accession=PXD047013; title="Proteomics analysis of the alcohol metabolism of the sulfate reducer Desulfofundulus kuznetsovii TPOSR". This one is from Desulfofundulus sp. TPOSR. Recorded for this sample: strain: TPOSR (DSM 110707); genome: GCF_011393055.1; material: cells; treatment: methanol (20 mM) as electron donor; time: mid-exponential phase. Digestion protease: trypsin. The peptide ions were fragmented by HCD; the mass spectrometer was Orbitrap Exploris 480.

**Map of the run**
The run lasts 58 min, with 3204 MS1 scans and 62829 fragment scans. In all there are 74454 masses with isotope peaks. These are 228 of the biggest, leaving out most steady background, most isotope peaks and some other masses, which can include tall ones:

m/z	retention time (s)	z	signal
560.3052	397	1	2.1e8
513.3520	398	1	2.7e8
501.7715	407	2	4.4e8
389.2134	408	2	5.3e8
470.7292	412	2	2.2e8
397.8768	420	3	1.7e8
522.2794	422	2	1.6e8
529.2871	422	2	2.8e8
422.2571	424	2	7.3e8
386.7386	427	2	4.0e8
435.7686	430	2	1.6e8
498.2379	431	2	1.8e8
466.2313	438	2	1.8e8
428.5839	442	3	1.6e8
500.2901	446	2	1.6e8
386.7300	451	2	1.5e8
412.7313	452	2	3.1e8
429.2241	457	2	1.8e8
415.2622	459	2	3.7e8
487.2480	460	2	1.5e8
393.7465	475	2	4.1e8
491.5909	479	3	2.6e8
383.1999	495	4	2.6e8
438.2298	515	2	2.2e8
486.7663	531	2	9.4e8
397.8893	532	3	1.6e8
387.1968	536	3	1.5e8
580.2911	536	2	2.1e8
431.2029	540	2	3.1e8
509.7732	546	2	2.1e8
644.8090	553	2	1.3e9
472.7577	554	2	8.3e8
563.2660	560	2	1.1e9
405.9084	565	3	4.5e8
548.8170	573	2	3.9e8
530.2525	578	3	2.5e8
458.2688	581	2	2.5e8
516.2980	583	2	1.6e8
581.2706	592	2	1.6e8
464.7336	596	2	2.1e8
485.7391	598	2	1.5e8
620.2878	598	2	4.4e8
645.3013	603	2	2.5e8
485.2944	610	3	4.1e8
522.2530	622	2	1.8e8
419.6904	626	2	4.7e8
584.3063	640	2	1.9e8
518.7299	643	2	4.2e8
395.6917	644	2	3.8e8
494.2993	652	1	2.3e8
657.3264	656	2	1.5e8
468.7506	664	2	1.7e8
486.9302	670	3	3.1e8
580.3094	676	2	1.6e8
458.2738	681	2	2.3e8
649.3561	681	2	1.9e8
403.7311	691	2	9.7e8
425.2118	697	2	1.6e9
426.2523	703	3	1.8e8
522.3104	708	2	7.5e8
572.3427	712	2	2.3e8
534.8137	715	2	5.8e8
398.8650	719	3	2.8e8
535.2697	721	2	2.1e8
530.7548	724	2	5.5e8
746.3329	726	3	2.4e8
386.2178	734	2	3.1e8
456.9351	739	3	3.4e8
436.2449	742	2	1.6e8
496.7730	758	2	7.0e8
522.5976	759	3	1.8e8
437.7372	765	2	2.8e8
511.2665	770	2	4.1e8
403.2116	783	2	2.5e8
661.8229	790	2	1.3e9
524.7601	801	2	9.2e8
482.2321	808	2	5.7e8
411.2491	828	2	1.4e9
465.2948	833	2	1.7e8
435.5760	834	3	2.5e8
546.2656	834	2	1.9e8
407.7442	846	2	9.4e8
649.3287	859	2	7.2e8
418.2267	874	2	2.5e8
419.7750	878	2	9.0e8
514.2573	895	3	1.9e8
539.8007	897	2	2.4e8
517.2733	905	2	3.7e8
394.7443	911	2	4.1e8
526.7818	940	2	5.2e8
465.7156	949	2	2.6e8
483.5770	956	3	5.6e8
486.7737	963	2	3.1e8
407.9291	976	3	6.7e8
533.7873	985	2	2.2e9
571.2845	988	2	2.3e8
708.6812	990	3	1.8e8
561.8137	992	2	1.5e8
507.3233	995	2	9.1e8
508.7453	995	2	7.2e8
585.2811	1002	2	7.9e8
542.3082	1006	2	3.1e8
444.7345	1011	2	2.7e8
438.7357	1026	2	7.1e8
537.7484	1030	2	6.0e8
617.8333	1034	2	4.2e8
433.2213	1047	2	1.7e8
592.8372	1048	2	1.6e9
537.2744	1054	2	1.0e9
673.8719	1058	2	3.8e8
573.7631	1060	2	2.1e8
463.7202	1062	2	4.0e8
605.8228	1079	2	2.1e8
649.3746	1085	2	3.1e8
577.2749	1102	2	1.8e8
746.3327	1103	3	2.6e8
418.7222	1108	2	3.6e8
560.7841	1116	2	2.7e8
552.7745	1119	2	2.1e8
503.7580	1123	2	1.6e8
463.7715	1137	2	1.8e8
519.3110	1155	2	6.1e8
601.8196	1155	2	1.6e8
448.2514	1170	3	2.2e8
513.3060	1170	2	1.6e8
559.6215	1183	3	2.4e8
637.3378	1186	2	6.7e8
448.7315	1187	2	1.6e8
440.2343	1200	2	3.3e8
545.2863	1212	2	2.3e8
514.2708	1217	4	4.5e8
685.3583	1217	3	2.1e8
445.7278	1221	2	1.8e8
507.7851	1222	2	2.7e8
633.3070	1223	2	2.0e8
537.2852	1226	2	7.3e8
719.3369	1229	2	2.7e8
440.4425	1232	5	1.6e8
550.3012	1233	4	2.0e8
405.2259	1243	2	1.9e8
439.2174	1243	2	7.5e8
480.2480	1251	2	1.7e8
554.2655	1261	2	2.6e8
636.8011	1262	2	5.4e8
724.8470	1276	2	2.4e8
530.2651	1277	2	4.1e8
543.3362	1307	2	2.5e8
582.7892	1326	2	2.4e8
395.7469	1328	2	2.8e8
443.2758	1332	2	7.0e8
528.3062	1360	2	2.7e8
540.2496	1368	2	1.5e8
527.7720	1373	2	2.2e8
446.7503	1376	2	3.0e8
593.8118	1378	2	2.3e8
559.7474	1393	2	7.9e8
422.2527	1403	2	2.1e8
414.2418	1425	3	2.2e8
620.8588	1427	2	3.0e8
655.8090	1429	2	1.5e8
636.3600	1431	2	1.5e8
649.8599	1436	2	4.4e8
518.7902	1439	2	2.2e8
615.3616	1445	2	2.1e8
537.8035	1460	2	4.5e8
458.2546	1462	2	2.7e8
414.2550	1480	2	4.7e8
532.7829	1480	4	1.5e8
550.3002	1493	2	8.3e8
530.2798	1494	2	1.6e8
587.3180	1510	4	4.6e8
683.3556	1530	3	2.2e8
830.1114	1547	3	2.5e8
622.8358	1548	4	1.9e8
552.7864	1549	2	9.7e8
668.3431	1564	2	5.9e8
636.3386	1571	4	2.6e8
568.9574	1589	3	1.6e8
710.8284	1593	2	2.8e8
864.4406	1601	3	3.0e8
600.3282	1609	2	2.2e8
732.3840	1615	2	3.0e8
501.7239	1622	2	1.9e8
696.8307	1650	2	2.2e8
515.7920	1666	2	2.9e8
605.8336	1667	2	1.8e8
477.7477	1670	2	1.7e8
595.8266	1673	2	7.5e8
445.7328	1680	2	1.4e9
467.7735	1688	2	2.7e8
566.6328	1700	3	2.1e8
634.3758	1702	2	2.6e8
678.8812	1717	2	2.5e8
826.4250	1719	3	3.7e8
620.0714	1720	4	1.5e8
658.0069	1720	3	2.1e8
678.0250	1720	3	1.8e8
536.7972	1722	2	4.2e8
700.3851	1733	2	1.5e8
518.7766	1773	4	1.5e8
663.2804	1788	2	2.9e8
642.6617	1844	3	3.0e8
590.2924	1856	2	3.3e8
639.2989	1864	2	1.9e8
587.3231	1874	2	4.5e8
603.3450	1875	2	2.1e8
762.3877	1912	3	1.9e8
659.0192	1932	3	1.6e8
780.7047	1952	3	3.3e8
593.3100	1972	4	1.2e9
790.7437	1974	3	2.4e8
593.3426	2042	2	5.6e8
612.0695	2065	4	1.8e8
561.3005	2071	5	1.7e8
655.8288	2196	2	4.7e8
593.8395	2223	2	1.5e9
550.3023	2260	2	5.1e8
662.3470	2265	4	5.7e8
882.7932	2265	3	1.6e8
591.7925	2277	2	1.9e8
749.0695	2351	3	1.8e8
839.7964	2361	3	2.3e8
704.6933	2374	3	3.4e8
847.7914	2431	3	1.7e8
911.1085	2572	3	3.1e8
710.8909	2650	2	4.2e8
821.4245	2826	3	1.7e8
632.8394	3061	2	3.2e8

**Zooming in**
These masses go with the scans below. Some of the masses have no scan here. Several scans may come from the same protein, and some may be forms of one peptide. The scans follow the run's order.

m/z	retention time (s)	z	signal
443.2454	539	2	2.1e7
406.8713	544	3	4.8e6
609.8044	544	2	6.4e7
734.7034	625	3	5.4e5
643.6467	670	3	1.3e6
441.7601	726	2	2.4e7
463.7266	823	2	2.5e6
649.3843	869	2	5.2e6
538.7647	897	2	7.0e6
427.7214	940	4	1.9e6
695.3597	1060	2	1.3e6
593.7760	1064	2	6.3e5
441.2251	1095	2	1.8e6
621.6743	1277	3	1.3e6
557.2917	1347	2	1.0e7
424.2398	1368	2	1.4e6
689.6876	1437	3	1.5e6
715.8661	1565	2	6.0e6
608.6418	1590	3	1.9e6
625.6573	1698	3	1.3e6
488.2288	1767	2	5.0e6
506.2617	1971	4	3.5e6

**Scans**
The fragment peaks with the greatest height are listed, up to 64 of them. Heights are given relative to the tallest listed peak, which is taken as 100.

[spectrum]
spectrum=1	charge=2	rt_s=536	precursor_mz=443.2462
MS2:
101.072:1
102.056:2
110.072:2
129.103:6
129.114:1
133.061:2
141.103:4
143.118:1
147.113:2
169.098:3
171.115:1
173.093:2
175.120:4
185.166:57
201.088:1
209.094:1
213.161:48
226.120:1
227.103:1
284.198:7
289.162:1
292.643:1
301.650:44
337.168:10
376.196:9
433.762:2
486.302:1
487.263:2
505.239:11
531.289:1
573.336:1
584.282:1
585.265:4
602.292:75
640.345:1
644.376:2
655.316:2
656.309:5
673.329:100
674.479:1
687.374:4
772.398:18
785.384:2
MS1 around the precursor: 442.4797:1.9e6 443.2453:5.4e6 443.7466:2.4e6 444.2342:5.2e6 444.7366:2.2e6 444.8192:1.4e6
Peak assignments: 102.056 is immonium E, 129.114 is immonium R, 141.103 is internal AP-28, 143.118 is internal VA-28, 169.098 is internal AP, 171.115 is internal VA, 175.120 is y1, 185.166 is a2, 209.094 is internal PE-18, 213.161 is b2, 227.103 is internal PE, 284.198 is b3, 289.162 is y2, 292.643 is y5-18^2, 301.650 is y5^2, 337.168 is y6^2, 376.196 is y3, 505.239 is y4, 584.282 is y5-18, 585.265 is y5-17, 602.292 is y5, 655.316 is y6-18, 656.309 is y6-17, 673.329 is y6, 772.398 is y7
Assignment: IVAPESNR - almost certain, 99%

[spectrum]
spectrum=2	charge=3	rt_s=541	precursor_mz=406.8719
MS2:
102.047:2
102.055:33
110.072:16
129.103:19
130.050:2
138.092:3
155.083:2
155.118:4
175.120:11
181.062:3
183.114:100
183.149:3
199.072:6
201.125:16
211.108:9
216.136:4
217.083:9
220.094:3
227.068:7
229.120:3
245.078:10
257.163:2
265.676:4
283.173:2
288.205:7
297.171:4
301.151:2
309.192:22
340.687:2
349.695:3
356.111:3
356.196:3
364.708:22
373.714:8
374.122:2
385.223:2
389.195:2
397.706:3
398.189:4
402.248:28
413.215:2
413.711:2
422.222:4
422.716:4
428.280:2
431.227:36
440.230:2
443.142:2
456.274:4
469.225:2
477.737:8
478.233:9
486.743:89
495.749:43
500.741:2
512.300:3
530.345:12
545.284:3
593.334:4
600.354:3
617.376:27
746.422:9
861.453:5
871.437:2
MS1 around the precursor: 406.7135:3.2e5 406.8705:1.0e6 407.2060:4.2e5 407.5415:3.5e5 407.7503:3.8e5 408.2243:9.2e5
Peak assignments: 102.055 is a1, 175.120 is y1, 199.072 is internal ES-18, 201.125 is a2, 211.108 is b2-18, 216.136 is internal SK, 217.083 is internal ES, 227.068 is internal ED-18, 229.120 is b2, 245.078 is internal ED, 257.163 is y4-17^2, 265.676 is y4^2, 288.205 is y2, 309.192 is y5^2, 356.111 is internal EDE-18, 364.708 is y6-18^2, 373.714 is y6^2, 374.122 is internal EDE, 385.223 is y3-17, 402.248 is y3, 422.222 is y7-18^2, 422.716 is y7-17^2, 431.227 is y7^2, 486.743 is y8-18^2, 495.749 is y8^2, 530.345 is y4, 545.284 is y9^2, 600.354 is y5-17, 617.376 is y5, 746.422 is y6, 861.453 is y7
Assignment: EVEDESKNLR - almost certain, 99%

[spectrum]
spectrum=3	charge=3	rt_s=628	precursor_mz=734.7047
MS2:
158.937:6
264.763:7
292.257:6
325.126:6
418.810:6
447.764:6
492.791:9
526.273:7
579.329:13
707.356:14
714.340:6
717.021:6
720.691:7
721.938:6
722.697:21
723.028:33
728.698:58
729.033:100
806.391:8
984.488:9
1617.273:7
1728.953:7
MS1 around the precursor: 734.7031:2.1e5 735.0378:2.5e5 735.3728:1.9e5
Peak assignments: no ion series assigned
Assignment: no peptide assigned

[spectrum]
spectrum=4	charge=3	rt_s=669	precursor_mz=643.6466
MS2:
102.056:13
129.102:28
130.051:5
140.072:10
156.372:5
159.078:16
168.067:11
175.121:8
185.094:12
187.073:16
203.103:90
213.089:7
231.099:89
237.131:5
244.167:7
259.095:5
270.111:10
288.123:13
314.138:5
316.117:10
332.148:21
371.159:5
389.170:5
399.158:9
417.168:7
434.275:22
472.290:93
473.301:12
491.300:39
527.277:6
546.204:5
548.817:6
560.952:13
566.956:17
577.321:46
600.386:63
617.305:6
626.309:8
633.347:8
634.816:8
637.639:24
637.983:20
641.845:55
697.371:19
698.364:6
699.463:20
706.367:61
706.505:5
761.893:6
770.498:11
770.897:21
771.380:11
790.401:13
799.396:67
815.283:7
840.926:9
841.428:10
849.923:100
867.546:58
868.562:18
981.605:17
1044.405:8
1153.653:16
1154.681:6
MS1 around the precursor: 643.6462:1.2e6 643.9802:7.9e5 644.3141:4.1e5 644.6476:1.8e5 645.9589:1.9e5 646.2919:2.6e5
Peak assignments: 102.056 is immonium E, 159.078 is internal TG, 175.121 is y1, 187.073 is internal GE, 203.103 is a2, 213.089 is b2-18, 231.099 is b2, 259.095 is internal EE, 270.111 is internal ETG-18, 288.123 is internal ETG, 314.138 is b3-18, 316.117 is internal GEE, 332.148 is b3, 371.159 is b4-18, 389.170 is b4, 434.275 is y8^2, 472.290 is y4, 491.300 is y9^2, 548.817 is y10^2, 577.321 is y11^2, 600.386 is y5, 637.639 is prec-18^3, 637.983 is prec-17^3, 641.845 is y12^2, 697.371 is y13-18^2, 699.463 is y6, 706.367 is y13^2, 761.893 is y14-18^2, 770.498 is y7, 770.897 is y14^2, 790.401 is y15-18^2, 799.396 is y15^2, 840.926 is y16-18^2, 841.428 is y16-18^2 M+1, 849.923 is y16^2, 867.546 is y8, 981.605 is y9, 1153.653 is y11
Assignment: TETGEEEGDNPAVKPVTR - almost certain, 99%

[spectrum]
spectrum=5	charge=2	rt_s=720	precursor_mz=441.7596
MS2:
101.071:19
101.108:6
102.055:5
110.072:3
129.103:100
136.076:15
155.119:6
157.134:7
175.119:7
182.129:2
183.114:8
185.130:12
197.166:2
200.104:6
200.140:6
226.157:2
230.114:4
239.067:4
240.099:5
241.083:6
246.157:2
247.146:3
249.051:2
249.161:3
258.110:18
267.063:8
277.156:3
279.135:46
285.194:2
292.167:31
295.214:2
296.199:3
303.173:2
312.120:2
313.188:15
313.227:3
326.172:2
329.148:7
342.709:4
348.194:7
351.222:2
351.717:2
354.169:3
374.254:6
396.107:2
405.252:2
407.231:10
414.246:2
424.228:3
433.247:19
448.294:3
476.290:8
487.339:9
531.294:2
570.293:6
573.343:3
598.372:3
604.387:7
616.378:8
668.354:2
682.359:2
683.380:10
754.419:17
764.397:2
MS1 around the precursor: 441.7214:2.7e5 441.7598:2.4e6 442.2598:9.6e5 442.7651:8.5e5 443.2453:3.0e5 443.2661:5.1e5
Peak assignments: 101.108 is a1, 136.076 is immonium Y, 182.129 is b2-18, 183.114 is b2-17, 200.140 is b2, 279.135 is y2, 295.214 is b3-18, 296.199 is b3-17, 313.227 is b3, 342.709 is b6-17^2, 348.194 is internal AIY, 351.222 is b6^2, 405.252 is internal IYK, 407.231 is y3, 433.247 is prec-17^2, 448.294 is a4, 476.290 is b4, 570.293 is y4, 604.387 is b5, 683.380 is y5, 754.419 is y6
Assignment: KAIYKPY - almost certain, 99%

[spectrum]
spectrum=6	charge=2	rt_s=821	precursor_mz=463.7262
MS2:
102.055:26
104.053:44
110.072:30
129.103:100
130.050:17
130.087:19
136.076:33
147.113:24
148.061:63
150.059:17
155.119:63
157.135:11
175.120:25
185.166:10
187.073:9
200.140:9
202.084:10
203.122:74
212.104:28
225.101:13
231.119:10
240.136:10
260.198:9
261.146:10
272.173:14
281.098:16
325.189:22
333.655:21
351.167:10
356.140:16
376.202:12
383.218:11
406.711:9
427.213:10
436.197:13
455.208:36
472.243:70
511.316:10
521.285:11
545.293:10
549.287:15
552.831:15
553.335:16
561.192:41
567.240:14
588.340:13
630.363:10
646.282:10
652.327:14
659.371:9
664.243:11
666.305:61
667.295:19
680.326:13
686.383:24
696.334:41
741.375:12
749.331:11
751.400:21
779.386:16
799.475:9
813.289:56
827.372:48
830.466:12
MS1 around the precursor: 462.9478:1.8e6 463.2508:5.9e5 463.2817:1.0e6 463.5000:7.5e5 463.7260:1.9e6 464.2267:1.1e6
Peak assignments: 102.055 is immonium E, 104.053 is immonium M, 110.072 is immonium H, 130.050 is y1-18, 148.061 is y1, 203.122 is a2, 231.119 is b2, 261.146 is y2, 325.189 is internal PNI, 333.655 is b6^2, 356.140 is internal MSH, 427.213 is a4, 436.197 is internal SHPN, 455.208 is b4, 472.243 is y4, 666.305 is b6, 696.334 is y6, 751.400 is a7, 779.386 is b7, 827.372 is y7
Assignment: VMSHPNIE - highly likely, 95%

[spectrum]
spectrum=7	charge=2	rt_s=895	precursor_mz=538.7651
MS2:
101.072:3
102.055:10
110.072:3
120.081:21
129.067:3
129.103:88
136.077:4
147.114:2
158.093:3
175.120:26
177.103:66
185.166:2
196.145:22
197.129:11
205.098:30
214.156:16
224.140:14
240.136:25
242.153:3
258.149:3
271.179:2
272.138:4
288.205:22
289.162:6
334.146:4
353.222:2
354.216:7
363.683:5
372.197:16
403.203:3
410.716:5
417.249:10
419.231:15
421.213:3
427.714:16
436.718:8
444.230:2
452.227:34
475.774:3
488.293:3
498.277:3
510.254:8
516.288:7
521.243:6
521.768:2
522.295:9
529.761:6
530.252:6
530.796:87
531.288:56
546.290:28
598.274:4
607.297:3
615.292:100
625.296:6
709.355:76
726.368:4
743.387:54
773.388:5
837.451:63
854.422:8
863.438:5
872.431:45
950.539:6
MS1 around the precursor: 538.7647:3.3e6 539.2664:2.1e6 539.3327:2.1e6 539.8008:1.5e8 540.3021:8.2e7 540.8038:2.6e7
Peak assignments: 102.055 is immonium E, 120.081 is immonium F, 136.077 is immonium Y, 158.093 is y1-17, 175.120 is y1, 177.103 is a2, 205.098 is b2, 272.138 is y2-17, 289.162 is y2, 363.683 is y5-17^2, 372.197 is y5^2, 421.213 is internal EKY, 427.714 is y6-18^2, 436.718 is y6^2, 444.230 is b4-18, 452.227 is y3, 510.254 is y7^2, 529.761 is prec-18^2, 530.252 is prec-17^2, 615.292 is y4, 625.296 is b5, 743.387 is y5, 854.422 is y6-18, 872.431 is y6
Assignment: GFEKYYNR - almost certain, 99%

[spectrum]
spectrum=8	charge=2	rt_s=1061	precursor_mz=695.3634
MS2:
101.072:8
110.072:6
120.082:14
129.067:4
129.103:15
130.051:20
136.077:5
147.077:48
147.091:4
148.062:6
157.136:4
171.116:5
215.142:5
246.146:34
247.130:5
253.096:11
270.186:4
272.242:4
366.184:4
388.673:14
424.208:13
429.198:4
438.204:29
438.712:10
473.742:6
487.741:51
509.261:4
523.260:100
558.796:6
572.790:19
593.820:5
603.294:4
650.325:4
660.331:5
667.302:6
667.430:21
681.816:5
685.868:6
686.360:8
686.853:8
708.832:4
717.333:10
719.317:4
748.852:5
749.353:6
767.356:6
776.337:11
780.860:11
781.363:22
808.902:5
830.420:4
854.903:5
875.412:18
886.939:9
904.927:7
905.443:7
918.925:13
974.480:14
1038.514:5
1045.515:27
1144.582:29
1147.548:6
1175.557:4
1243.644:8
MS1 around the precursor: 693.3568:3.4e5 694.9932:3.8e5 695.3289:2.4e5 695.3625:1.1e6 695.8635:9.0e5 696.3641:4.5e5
Peak assignments: 101.072 is immonium Q, 110.072 is immonium H, 129.067 is y1-18, 130.051 is y1-17, 147.077 is y1, 171.116 is internal VA, 246.146 is y2, 253.096 is b2, 366.184 is b3, 388.673 is b7^2, 429.198 is b8-18^2, 438.204 is b8^2, 487.741 is b9^2, 523.260 is b10^2, 572.790 is b11^2, 686.360 is prec-18^2, 686.853 is prec-17^2, 719.317 is b6, 776.337 is b7, 875.412 is b8, 974.480 is b9, 1045.515 is b10, 1144.582 is b11, 1243.644 is b12
Assignment: DHLESHGVVAVVQ - almost certain, 98%

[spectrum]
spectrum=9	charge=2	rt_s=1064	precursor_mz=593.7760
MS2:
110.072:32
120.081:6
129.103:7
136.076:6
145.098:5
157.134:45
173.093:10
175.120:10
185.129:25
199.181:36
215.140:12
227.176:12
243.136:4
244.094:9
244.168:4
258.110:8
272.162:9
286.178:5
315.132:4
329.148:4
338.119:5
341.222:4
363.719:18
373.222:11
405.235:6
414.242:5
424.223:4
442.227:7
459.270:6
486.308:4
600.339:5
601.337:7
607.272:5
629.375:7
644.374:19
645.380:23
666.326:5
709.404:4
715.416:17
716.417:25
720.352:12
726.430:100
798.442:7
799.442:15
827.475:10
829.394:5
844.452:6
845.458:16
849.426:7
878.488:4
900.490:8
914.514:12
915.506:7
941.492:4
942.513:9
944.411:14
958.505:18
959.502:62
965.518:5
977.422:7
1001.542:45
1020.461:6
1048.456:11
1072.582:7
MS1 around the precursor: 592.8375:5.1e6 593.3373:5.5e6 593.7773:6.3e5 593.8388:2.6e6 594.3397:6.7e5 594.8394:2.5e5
Peak assignments: 136.076 is immonium Y, 175.120 is y1, 215.140 is a2, 243.136 is b2, 666.326 is y5, 829.394 is y6, 944.411 is y7
Assignment: LEDYYQEAR - more likely than not, 70%

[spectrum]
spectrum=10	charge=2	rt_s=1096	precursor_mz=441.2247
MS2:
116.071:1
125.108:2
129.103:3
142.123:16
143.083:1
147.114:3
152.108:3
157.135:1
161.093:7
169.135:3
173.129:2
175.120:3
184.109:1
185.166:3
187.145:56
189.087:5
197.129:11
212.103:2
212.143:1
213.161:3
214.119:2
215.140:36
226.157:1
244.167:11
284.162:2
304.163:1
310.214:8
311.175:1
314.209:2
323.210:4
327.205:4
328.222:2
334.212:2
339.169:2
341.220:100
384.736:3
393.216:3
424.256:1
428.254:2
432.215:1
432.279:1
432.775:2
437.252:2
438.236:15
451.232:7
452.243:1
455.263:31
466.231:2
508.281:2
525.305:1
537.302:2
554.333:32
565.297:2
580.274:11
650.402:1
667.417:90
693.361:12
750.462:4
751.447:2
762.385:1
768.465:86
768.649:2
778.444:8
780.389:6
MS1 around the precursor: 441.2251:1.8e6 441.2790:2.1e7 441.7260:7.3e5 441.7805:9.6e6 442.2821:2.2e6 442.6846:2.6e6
Peak assignments: 161.093 is a2, 175.120 is y1, 189.087 is b2, 284.162 is b3-18, 304.163 is y2, 432.215 is prec-18^2, 451.232 is y3, 580.274 is y4, 693.361 is y5, 762.385 is y6-18, 780.389 is y6
Assignment: TSLEFER - highly likely, 90%

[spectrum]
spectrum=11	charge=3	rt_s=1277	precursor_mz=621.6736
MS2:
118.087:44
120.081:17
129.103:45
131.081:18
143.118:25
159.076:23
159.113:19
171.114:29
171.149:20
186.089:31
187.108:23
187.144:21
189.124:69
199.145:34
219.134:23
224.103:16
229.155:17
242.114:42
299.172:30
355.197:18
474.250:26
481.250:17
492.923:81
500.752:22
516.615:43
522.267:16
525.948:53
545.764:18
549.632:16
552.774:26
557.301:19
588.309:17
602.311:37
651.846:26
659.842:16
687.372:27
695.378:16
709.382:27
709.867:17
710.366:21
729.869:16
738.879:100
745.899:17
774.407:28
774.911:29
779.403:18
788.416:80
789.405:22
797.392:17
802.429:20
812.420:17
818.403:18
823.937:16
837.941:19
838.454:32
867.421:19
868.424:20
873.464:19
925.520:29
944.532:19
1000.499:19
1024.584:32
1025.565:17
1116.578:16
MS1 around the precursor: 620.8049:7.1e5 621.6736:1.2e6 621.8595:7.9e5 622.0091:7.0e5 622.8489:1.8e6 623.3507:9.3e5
Peak assignments: 118.087 is y1, 131.081 is a2, 159.076 is b2, 171.114 is y2-18, 189.124 is y2, 242.114 is b3-18, 355.197 is b4-18, 710.366 is b13^2, 729.869 is b14-18^2, 738.879 is b14^2, 745.899 is y14^2, 779.403 is y8-18, 788.416 is b15^2, 837.941 is b16^2, 873.464 is b17^2
Assignment: ASTILSKDHLESHGVVAV - highly likely, 90%

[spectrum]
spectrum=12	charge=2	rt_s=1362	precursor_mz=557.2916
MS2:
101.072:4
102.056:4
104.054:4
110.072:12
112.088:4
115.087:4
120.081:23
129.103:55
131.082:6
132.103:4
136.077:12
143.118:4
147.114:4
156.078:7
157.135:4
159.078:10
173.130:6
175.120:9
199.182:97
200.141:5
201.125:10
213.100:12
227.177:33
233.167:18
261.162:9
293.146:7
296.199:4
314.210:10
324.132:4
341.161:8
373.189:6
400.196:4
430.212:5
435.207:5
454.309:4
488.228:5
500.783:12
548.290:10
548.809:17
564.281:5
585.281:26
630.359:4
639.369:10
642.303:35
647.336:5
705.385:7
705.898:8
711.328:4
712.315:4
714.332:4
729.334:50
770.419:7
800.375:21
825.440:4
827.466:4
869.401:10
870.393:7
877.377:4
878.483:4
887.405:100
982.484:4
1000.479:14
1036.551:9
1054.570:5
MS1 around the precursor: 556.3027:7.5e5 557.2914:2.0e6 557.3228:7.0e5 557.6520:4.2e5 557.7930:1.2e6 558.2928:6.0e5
Peak assignments: 101.072 is immonium Q, 110.072 is immonium H, 120.081 is immonium F, 131.082 is internal SA-28, 156.078 is y1, 159.078 is internal SA, 173.130 is internal LS-28, 199.182 is a2, 201.125 is internal LS, 213.100 is y2, 227.177 is b2, 293.146 is y5^2, 296.199 is b3-18, 314.210 is b3, 324.132 is y3-17, 341.161 is y3, 373.189 is internal PFQ, 430.212 is internal GPFQ, 435.207 is y9-18^2, 488.228 is y4, 548.290 is prec-18^2, 585.281 is y5, 642.303 is y6, 711.328 is y7-18, 712.315 is y7-17, 729.334 is y7, 800.375 is y8, 869.401 is y9-18, 870.393 is y9-17, 887.405 is y9, 982.484 is y10-18, 1000.479 is y10
Assignment: ILSASGPFQGH - almost certain, 99%

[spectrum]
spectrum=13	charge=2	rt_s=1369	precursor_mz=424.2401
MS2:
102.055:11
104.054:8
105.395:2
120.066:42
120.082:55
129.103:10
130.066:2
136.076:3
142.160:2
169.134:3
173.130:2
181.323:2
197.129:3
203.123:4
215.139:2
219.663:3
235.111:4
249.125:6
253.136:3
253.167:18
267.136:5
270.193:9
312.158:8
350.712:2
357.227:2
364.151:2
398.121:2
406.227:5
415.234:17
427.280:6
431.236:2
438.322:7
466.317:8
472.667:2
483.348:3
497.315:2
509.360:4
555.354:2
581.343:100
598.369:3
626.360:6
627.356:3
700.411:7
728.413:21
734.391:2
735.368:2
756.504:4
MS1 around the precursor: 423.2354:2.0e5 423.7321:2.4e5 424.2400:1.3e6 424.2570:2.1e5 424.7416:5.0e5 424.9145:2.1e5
Peak assignments: 102.055 is y1-18, 120.066 is y1, 120.082 is immonium F, 169.134 is internal PV-28, 197.129 is internal PV, 249.125 is y2-18, 253.167 is b2-17, 267.136 is y2, 270.193 is b2, 312.158 is internal PVD, 364.151 is y3-18, 415.234 is prec-18^2, 438.322 is a4, 466.317 is b4, 581.343 is b5, 728.413 is b6, 734.391 is y6
Assignment: LRPVDFT - almost certain, 98%

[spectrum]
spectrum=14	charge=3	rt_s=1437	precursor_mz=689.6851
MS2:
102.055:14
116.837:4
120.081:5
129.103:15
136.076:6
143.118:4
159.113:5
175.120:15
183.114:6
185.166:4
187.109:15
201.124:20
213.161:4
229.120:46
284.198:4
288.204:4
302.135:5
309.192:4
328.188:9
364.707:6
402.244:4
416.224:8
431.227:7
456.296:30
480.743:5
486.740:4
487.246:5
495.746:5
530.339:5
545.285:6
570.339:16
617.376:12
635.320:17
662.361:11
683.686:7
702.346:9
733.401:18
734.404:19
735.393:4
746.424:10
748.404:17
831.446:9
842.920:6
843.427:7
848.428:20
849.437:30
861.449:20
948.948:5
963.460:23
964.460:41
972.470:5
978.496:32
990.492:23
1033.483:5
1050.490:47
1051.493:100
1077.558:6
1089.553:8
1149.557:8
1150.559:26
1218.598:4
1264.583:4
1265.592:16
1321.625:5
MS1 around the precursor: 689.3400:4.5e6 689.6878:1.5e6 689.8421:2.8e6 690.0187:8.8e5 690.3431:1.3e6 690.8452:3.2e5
Relative to scan 2, this peptide measures about 848.44 Da heavier. The peaks in common include scan 2's y4, y5, y5^2, y6, y7, y7^2, y8^2 and y9^2. Shifted by that mass: scan 2's b2 to 1077.558 (b9 here).
Peak assignments: 102.055 is immonium E, 136.076 is immonium Y, 175.120 is y1, 288.204 is y2, 309.192 is y5^2, 364.707 is y6-18^2, 402.244 is y3, 416.224 is b7-18^2, 431.227 is y7^2, 480.743 is b8-18^2, 486.740 is y8-18^2, 495.746 is y8^2, 530.339 is y4, 545.285 is y9^2, 617.376 is y5, 683.686 is prec-18^3, 746.424 is y6, 831.446 is b7-18, 843.427 is y7-18, 849.437 is b7, 861.449 is y7, 972.470 is y8-18, 978.496 is b8, 990.492 is y8, 1077.558 is b9, 1089.553 is y9, 1218.598 is y10, 1321.625 is b11
Assignment: SRIYEISEVEDESKNLR - almost certain, 99%
Further peaks fit a co-eluting peptide: LDVSDDYNPAIR (2+, m/z 689.34): 229.120 is b2, 328.188 is b3, 456.296 is y4, 570.339 is y5, 733.401 is y6, 848.428 is y7, 963.460 is y8, 1050.490 is y9, 1149.557 is y10, 1264.583 is y11

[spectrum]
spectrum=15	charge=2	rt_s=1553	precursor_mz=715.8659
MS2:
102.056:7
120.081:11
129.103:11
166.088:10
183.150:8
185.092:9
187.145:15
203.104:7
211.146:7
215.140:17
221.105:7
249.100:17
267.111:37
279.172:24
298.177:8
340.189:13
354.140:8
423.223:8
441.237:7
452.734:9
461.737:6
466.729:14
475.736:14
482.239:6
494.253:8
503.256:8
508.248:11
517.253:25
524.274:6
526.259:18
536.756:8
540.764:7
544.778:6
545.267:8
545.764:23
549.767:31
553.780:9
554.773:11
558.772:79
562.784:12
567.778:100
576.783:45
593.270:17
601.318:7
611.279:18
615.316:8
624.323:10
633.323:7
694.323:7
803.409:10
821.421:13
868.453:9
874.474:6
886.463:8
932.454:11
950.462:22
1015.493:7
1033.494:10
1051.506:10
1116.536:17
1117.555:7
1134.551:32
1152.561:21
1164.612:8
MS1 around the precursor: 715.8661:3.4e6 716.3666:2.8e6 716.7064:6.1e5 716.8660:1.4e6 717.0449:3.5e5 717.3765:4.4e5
Peak assignments: 102.056 is a1, 120.081 is immonium F, 166.088 is y1, 183.150 is internal PL-28, 185.092 is internal TT-18, 187.145 is internal TI-28, 203.104 is internal TT, 211.146 is internal PL, 215.140 is internal TI, 249.100 is b2-18, 267.111 is b2, 279.172 is y2, 340.189 is internal EPL, 354.140 is b3, 441.237 is internal PLET, 466.729 is b8-18^2, 475.736 is b8^2, 482.239 is b4, 517.253 is b9-18^2, 526.259 is b9^2, 567.778 is b10-18^2, 576.783 is b10^2, 593.270 is b5-18, 611.279 is b5, 624.323 is b11-18^2, 633.323 is b11^2, 803.409 is b7-18, 821.421 is b7, 932.454 is b8-18, 950.462 is b8, 1033.494 is b9-18, 1051.506 is b9, 1134.551 is b10-18, 1152.561 is b10, 1164.612 is y10
Assignment: EHSKEPLETTIF - almost certain, 99%

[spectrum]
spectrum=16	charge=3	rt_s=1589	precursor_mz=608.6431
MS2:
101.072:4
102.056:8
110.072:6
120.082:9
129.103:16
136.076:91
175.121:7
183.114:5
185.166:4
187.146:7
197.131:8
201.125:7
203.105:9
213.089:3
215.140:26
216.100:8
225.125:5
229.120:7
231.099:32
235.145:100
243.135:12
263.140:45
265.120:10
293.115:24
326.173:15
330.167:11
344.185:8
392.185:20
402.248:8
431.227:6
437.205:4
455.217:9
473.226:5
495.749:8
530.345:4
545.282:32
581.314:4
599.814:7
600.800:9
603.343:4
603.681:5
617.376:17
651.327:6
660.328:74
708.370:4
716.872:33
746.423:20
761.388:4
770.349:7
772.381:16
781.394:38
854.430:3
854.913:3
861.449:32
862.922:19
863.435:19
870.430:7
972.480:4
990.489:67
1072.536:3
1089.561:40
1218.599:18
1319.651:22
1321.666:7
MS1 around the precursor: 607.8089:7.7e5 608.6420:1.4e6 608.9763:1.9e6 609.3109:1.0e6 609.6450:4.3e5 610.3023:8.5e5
Compared with scan 14, the neutral mass is about 243.13 Da lighter. Shared peaks include scan 14's y6, y7, y7^2, y8, y8^2, y9, y9^2 and y10.
Peak assignments: 102.056 is immonium E, 136.076 is immonium Y, 175.121 is y1, 330.167 is internal EIS, 402.248 is y3, 431.227 is y7^2, 495.749 is y8^2, 530.345 is y4, 545.282 is y9^2, 600.800 is y10-18^2, 617.376 is y5, 746.423 is y6, 861.449 is y7, 972.480 is y8-18, 990.489 is y8, 1072.536 is y9-17, 1089.561 is y9, 1218.599 is y10
Assignment: IYEISEVEDESKNLR - highly likely, 95%

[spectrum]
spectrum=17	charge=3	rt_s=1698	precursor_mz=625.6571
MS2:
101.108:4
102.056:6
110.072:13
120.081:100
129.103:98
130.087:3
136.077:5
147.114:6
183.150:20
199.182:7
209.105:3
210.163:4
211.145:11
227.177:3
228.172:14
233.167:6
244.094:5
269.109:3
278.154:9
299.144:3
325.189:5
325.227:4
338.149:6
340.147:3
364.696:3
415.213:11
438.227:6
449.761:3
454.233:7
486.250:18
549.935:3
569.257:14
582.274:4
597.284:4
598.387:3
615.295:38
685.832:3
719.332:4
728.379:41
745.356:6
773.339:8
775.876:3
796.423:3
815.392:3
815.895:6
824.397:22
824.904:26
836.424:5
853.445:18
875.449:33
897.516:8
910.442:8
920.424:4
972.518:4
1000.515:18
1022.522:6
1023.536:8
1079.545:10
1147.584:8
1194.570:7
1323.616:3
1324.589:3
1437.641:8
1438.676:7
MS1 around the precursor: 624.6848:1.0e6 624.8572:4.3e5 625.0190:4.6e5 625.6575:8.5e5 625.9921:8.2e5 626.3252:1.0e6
Peak assignments: 101.108 is a1, 102.056 is immonium E, 110.072 is immonium H, 120.081 is immonium F, 129.103 is y1-18, 130.087 is y1-17, 147.114 is y1, 209.105 is internal AH, 210.163 is b2-18, 211.145 is b2-17, 228.172 is b2, 244.094 is internal NE, 269.109 is internal HM, 278.154 is y2, 299.144 is y5-18^2, 325.189 is internal PLN, 325.227 is b3, 338.149 is internal EAH, 340.147 is internal AHM, 364.696 is y6^2, 415.213 is y3, 438.227 is y7^2, 454.233 is internal PLNE, 486.250 is y4, 549.935 is y14^3, 569.257 is internal PLNED, 597.284 is y5-18, 615.295 is y5, 719.332 is y12^2, 728.379 is y6, 775.876 is y13^2, 796.423 is b7, 815.392 is y14-18^2, 815.895 is y14-17^2, 824.397 is y14^2, 824.904 is y14^2 M+1, 836.424 is b8-17, 853.445 is b8, 875.449 is y7, 972.518 is a9, 1000.515 is b9, 1022.522 is y8, 1079.545 is y9, 1147.584 is b10, 1194.570 is y10, 1323.616 is y11, 1437.641 is y12
Assignment: KVPLNEDGFFLEAHMK - almost certain, 99%

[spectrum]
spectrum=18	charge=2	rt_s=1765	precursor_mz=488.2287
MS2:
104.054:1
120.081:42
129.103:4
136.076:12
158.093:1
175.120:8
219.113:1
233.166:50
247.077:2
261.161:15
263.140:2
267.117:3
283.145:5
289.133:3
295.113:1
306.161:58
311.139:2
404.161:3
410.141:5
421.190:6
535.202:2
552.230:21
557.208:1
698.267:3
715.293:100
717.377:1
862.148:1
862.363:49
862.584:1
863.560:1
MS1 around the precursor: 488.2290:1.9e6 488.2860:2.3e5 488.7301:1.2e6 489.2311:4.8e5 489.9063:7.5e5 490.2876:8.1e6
Peak assignments: 104.054 is immonium M, 120.081 is immonium F, 136.076 is immonium Y, 158.093 is y1-17, 175.120 is y1, 233.166 is a2, 247.077 is internal MD, 261.161 is b2, 267.117 is internal YM-28, 283.145 is internal FY-28, 289.133 is y2-17, 295.113 is internal YM, 306.161 is y2, 311.139 is internal FY, 404.161 is y3-17, 410.141 is internal YMD, 421.190 is y3, 535.202 is y4-17, 552.230 is y4, 557.208 is internal FYMD, 698.267 is y5-17, 715.293 is y5, 862.363 is y6
Assignment: IFYMDMR - almost certain, 99%

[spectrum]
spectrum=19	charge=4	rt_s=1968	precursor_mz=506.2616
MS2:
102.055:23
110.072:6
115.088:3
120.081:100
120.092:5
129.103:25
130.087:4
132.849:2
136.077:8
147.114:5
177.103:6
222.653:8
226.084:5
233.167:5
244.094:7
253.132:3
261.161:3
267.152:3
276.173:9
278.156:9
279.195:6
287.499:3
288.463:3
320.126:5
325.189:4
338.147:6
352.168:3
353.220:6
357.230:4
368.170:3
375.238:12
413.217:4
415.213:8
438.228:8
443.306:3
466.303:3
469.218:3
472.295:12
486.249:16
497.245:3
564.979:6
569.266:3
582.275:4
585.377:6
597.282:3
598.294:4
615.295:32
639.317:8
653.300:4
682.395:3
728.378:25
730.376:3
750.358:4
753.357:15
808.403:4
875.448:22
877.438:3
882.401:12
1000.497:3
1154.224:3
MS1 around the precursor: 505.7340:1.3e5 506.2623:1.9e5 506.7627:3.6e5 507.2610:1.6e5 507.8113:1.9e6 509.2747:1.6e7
Relative to scan 17, the neutral mass is about 147.07 Da heavier. Shared peaks include scan 17's y1, y2, y3, y4, y5, y6, y7 and y7^2. Moved by the same mass: scan 17's b2 to 375.238 (b3 here), b3 to 472.295 (b4 here), b8 to 1000.497 (b9 here).
Peak assignments: 102.055 is immonium E, 110.072 is immonium H, 120.081 is immonium F, 129.103 is y1-18, 130.087 is y1-17, 147.114 is y1, 226.084 is internal NE-18, 233.167 is internal FL-28, 244.094 is internal NE, 261.161 is internal FL, 276.173 is b2, 278.156 is y2, 320.126 is internal DGF, 325.189 is internal PLN, 338.147 is internal EAH, 352.168 is internal GFF, 357.230 is b3-18, 375.238 is b3, 415.213 is y3, 438.228 is y7^2, 469.218 is y4-17, 472.295 is b4, 486.249 is y4, 585.377 is b5, 597.282 is y5-18, 615.295 is y5, 639.317 is b11-17^2, 653.300 is y11-18^2, 682.395 is b6-17, 728.378 is y6, 875.448 is y7, 1000.497 is b9
Assignment: FKVPLNEDGFFLEAHMK - almost certain, 99%

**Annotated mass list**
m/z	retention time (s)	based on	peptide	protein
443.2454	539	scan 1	IVAPESNR	Heterodisulfide reductase subunit A (A0A1M6DM15)
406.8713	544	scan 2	EVEDESKNLR	Heterodisulfide reductase subunit A (A0A1M6DM15)
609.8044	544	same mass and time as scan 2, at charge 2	EVEDESKNLR	Heterodisulfide reductase subunit A (A0A1M6DM15)
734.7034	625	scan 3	unknown	-
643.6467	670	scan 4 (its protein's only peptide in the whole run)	TETGEEEGDNPAVKPVTR	rpoZ (rests on one peptide)
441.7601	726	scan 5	KAIYKPY	Heterodisulfide reductase subunit A (A0A1M6DM15)
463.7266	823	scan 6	VMSHPNIE	Heterodisulfide reductase subunit A (A0A1M6DM15)
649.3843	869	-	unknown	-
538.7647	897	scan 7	GFEKYYNR	Heterodisulfide reductase subunit A (A0A1M6DM15)
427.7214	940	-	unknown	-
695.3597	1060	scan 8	DHLESHGVVAVVQ	Heterodisulfide reductase subunit A (A0A1M6DM15)
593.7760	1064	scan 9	LEDYYQEAR (uncertain)	Heterodisulfide reductase subunit A (A0A1M6DM15), if the peptide is right
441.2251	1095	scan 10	TSLEFER	Heterodisulfide reductase subunit A (A0A1M6DM15)
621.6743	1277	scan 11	ASTILSKDHLESHGVVAV	Heterodisulfide reductase subunit A (A0A1M6DM15)
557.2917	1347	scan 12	ILSASGPFQGH	Heterodisulfide reductase subunit A (A0A1M6DM15)
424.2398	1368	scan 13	LRPVDFT	Heterodisulfide reductase subunit A (A0A1M6DM15)
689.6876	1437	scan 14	SRIYEISEVEDESKNLR	Heterodisulfide reductase subunit A (A0A1M6DM15)
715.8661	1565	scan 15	EHSKEPLETTIF	Heterodisulfide reductase subunit A (A0A1M6DM15)
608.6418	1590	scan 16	IYEISEVEDESKNLR	Heterodisulfide reductase subunit A (A0A1M6DM15)
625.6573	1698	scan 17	KVPLNEDGFFLEAHMK	Heterodisulfide reductase subunit A (A0A1M6DM15)
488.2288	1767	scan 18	IFYMDMR	Heterodisulfide reductase subunit A (A0A1M6DM15)
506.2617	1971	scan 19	FKVPLNEDGFFLEAHMK	Heterodisulfide reductase subunit A (A0A1M6DM15)

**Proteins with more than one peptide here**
- Scans 1, 2, 5, 6, 7, 8, 10, 11, 12, 13, 14, 15, 16, 17, 18 and 19: 16 peptides of Heterodisulfide reductase subunit A (SAMN02745219_00967, A0A1M6DM15, Desulfofundulus thermosubterraneus). These scans cover residues 125-131, 204-221, 269-285, 290-297, 309-325, 642-649, 837-844, 850-873 and 903-922 of its 991 residues. Scan 9 may belong here too.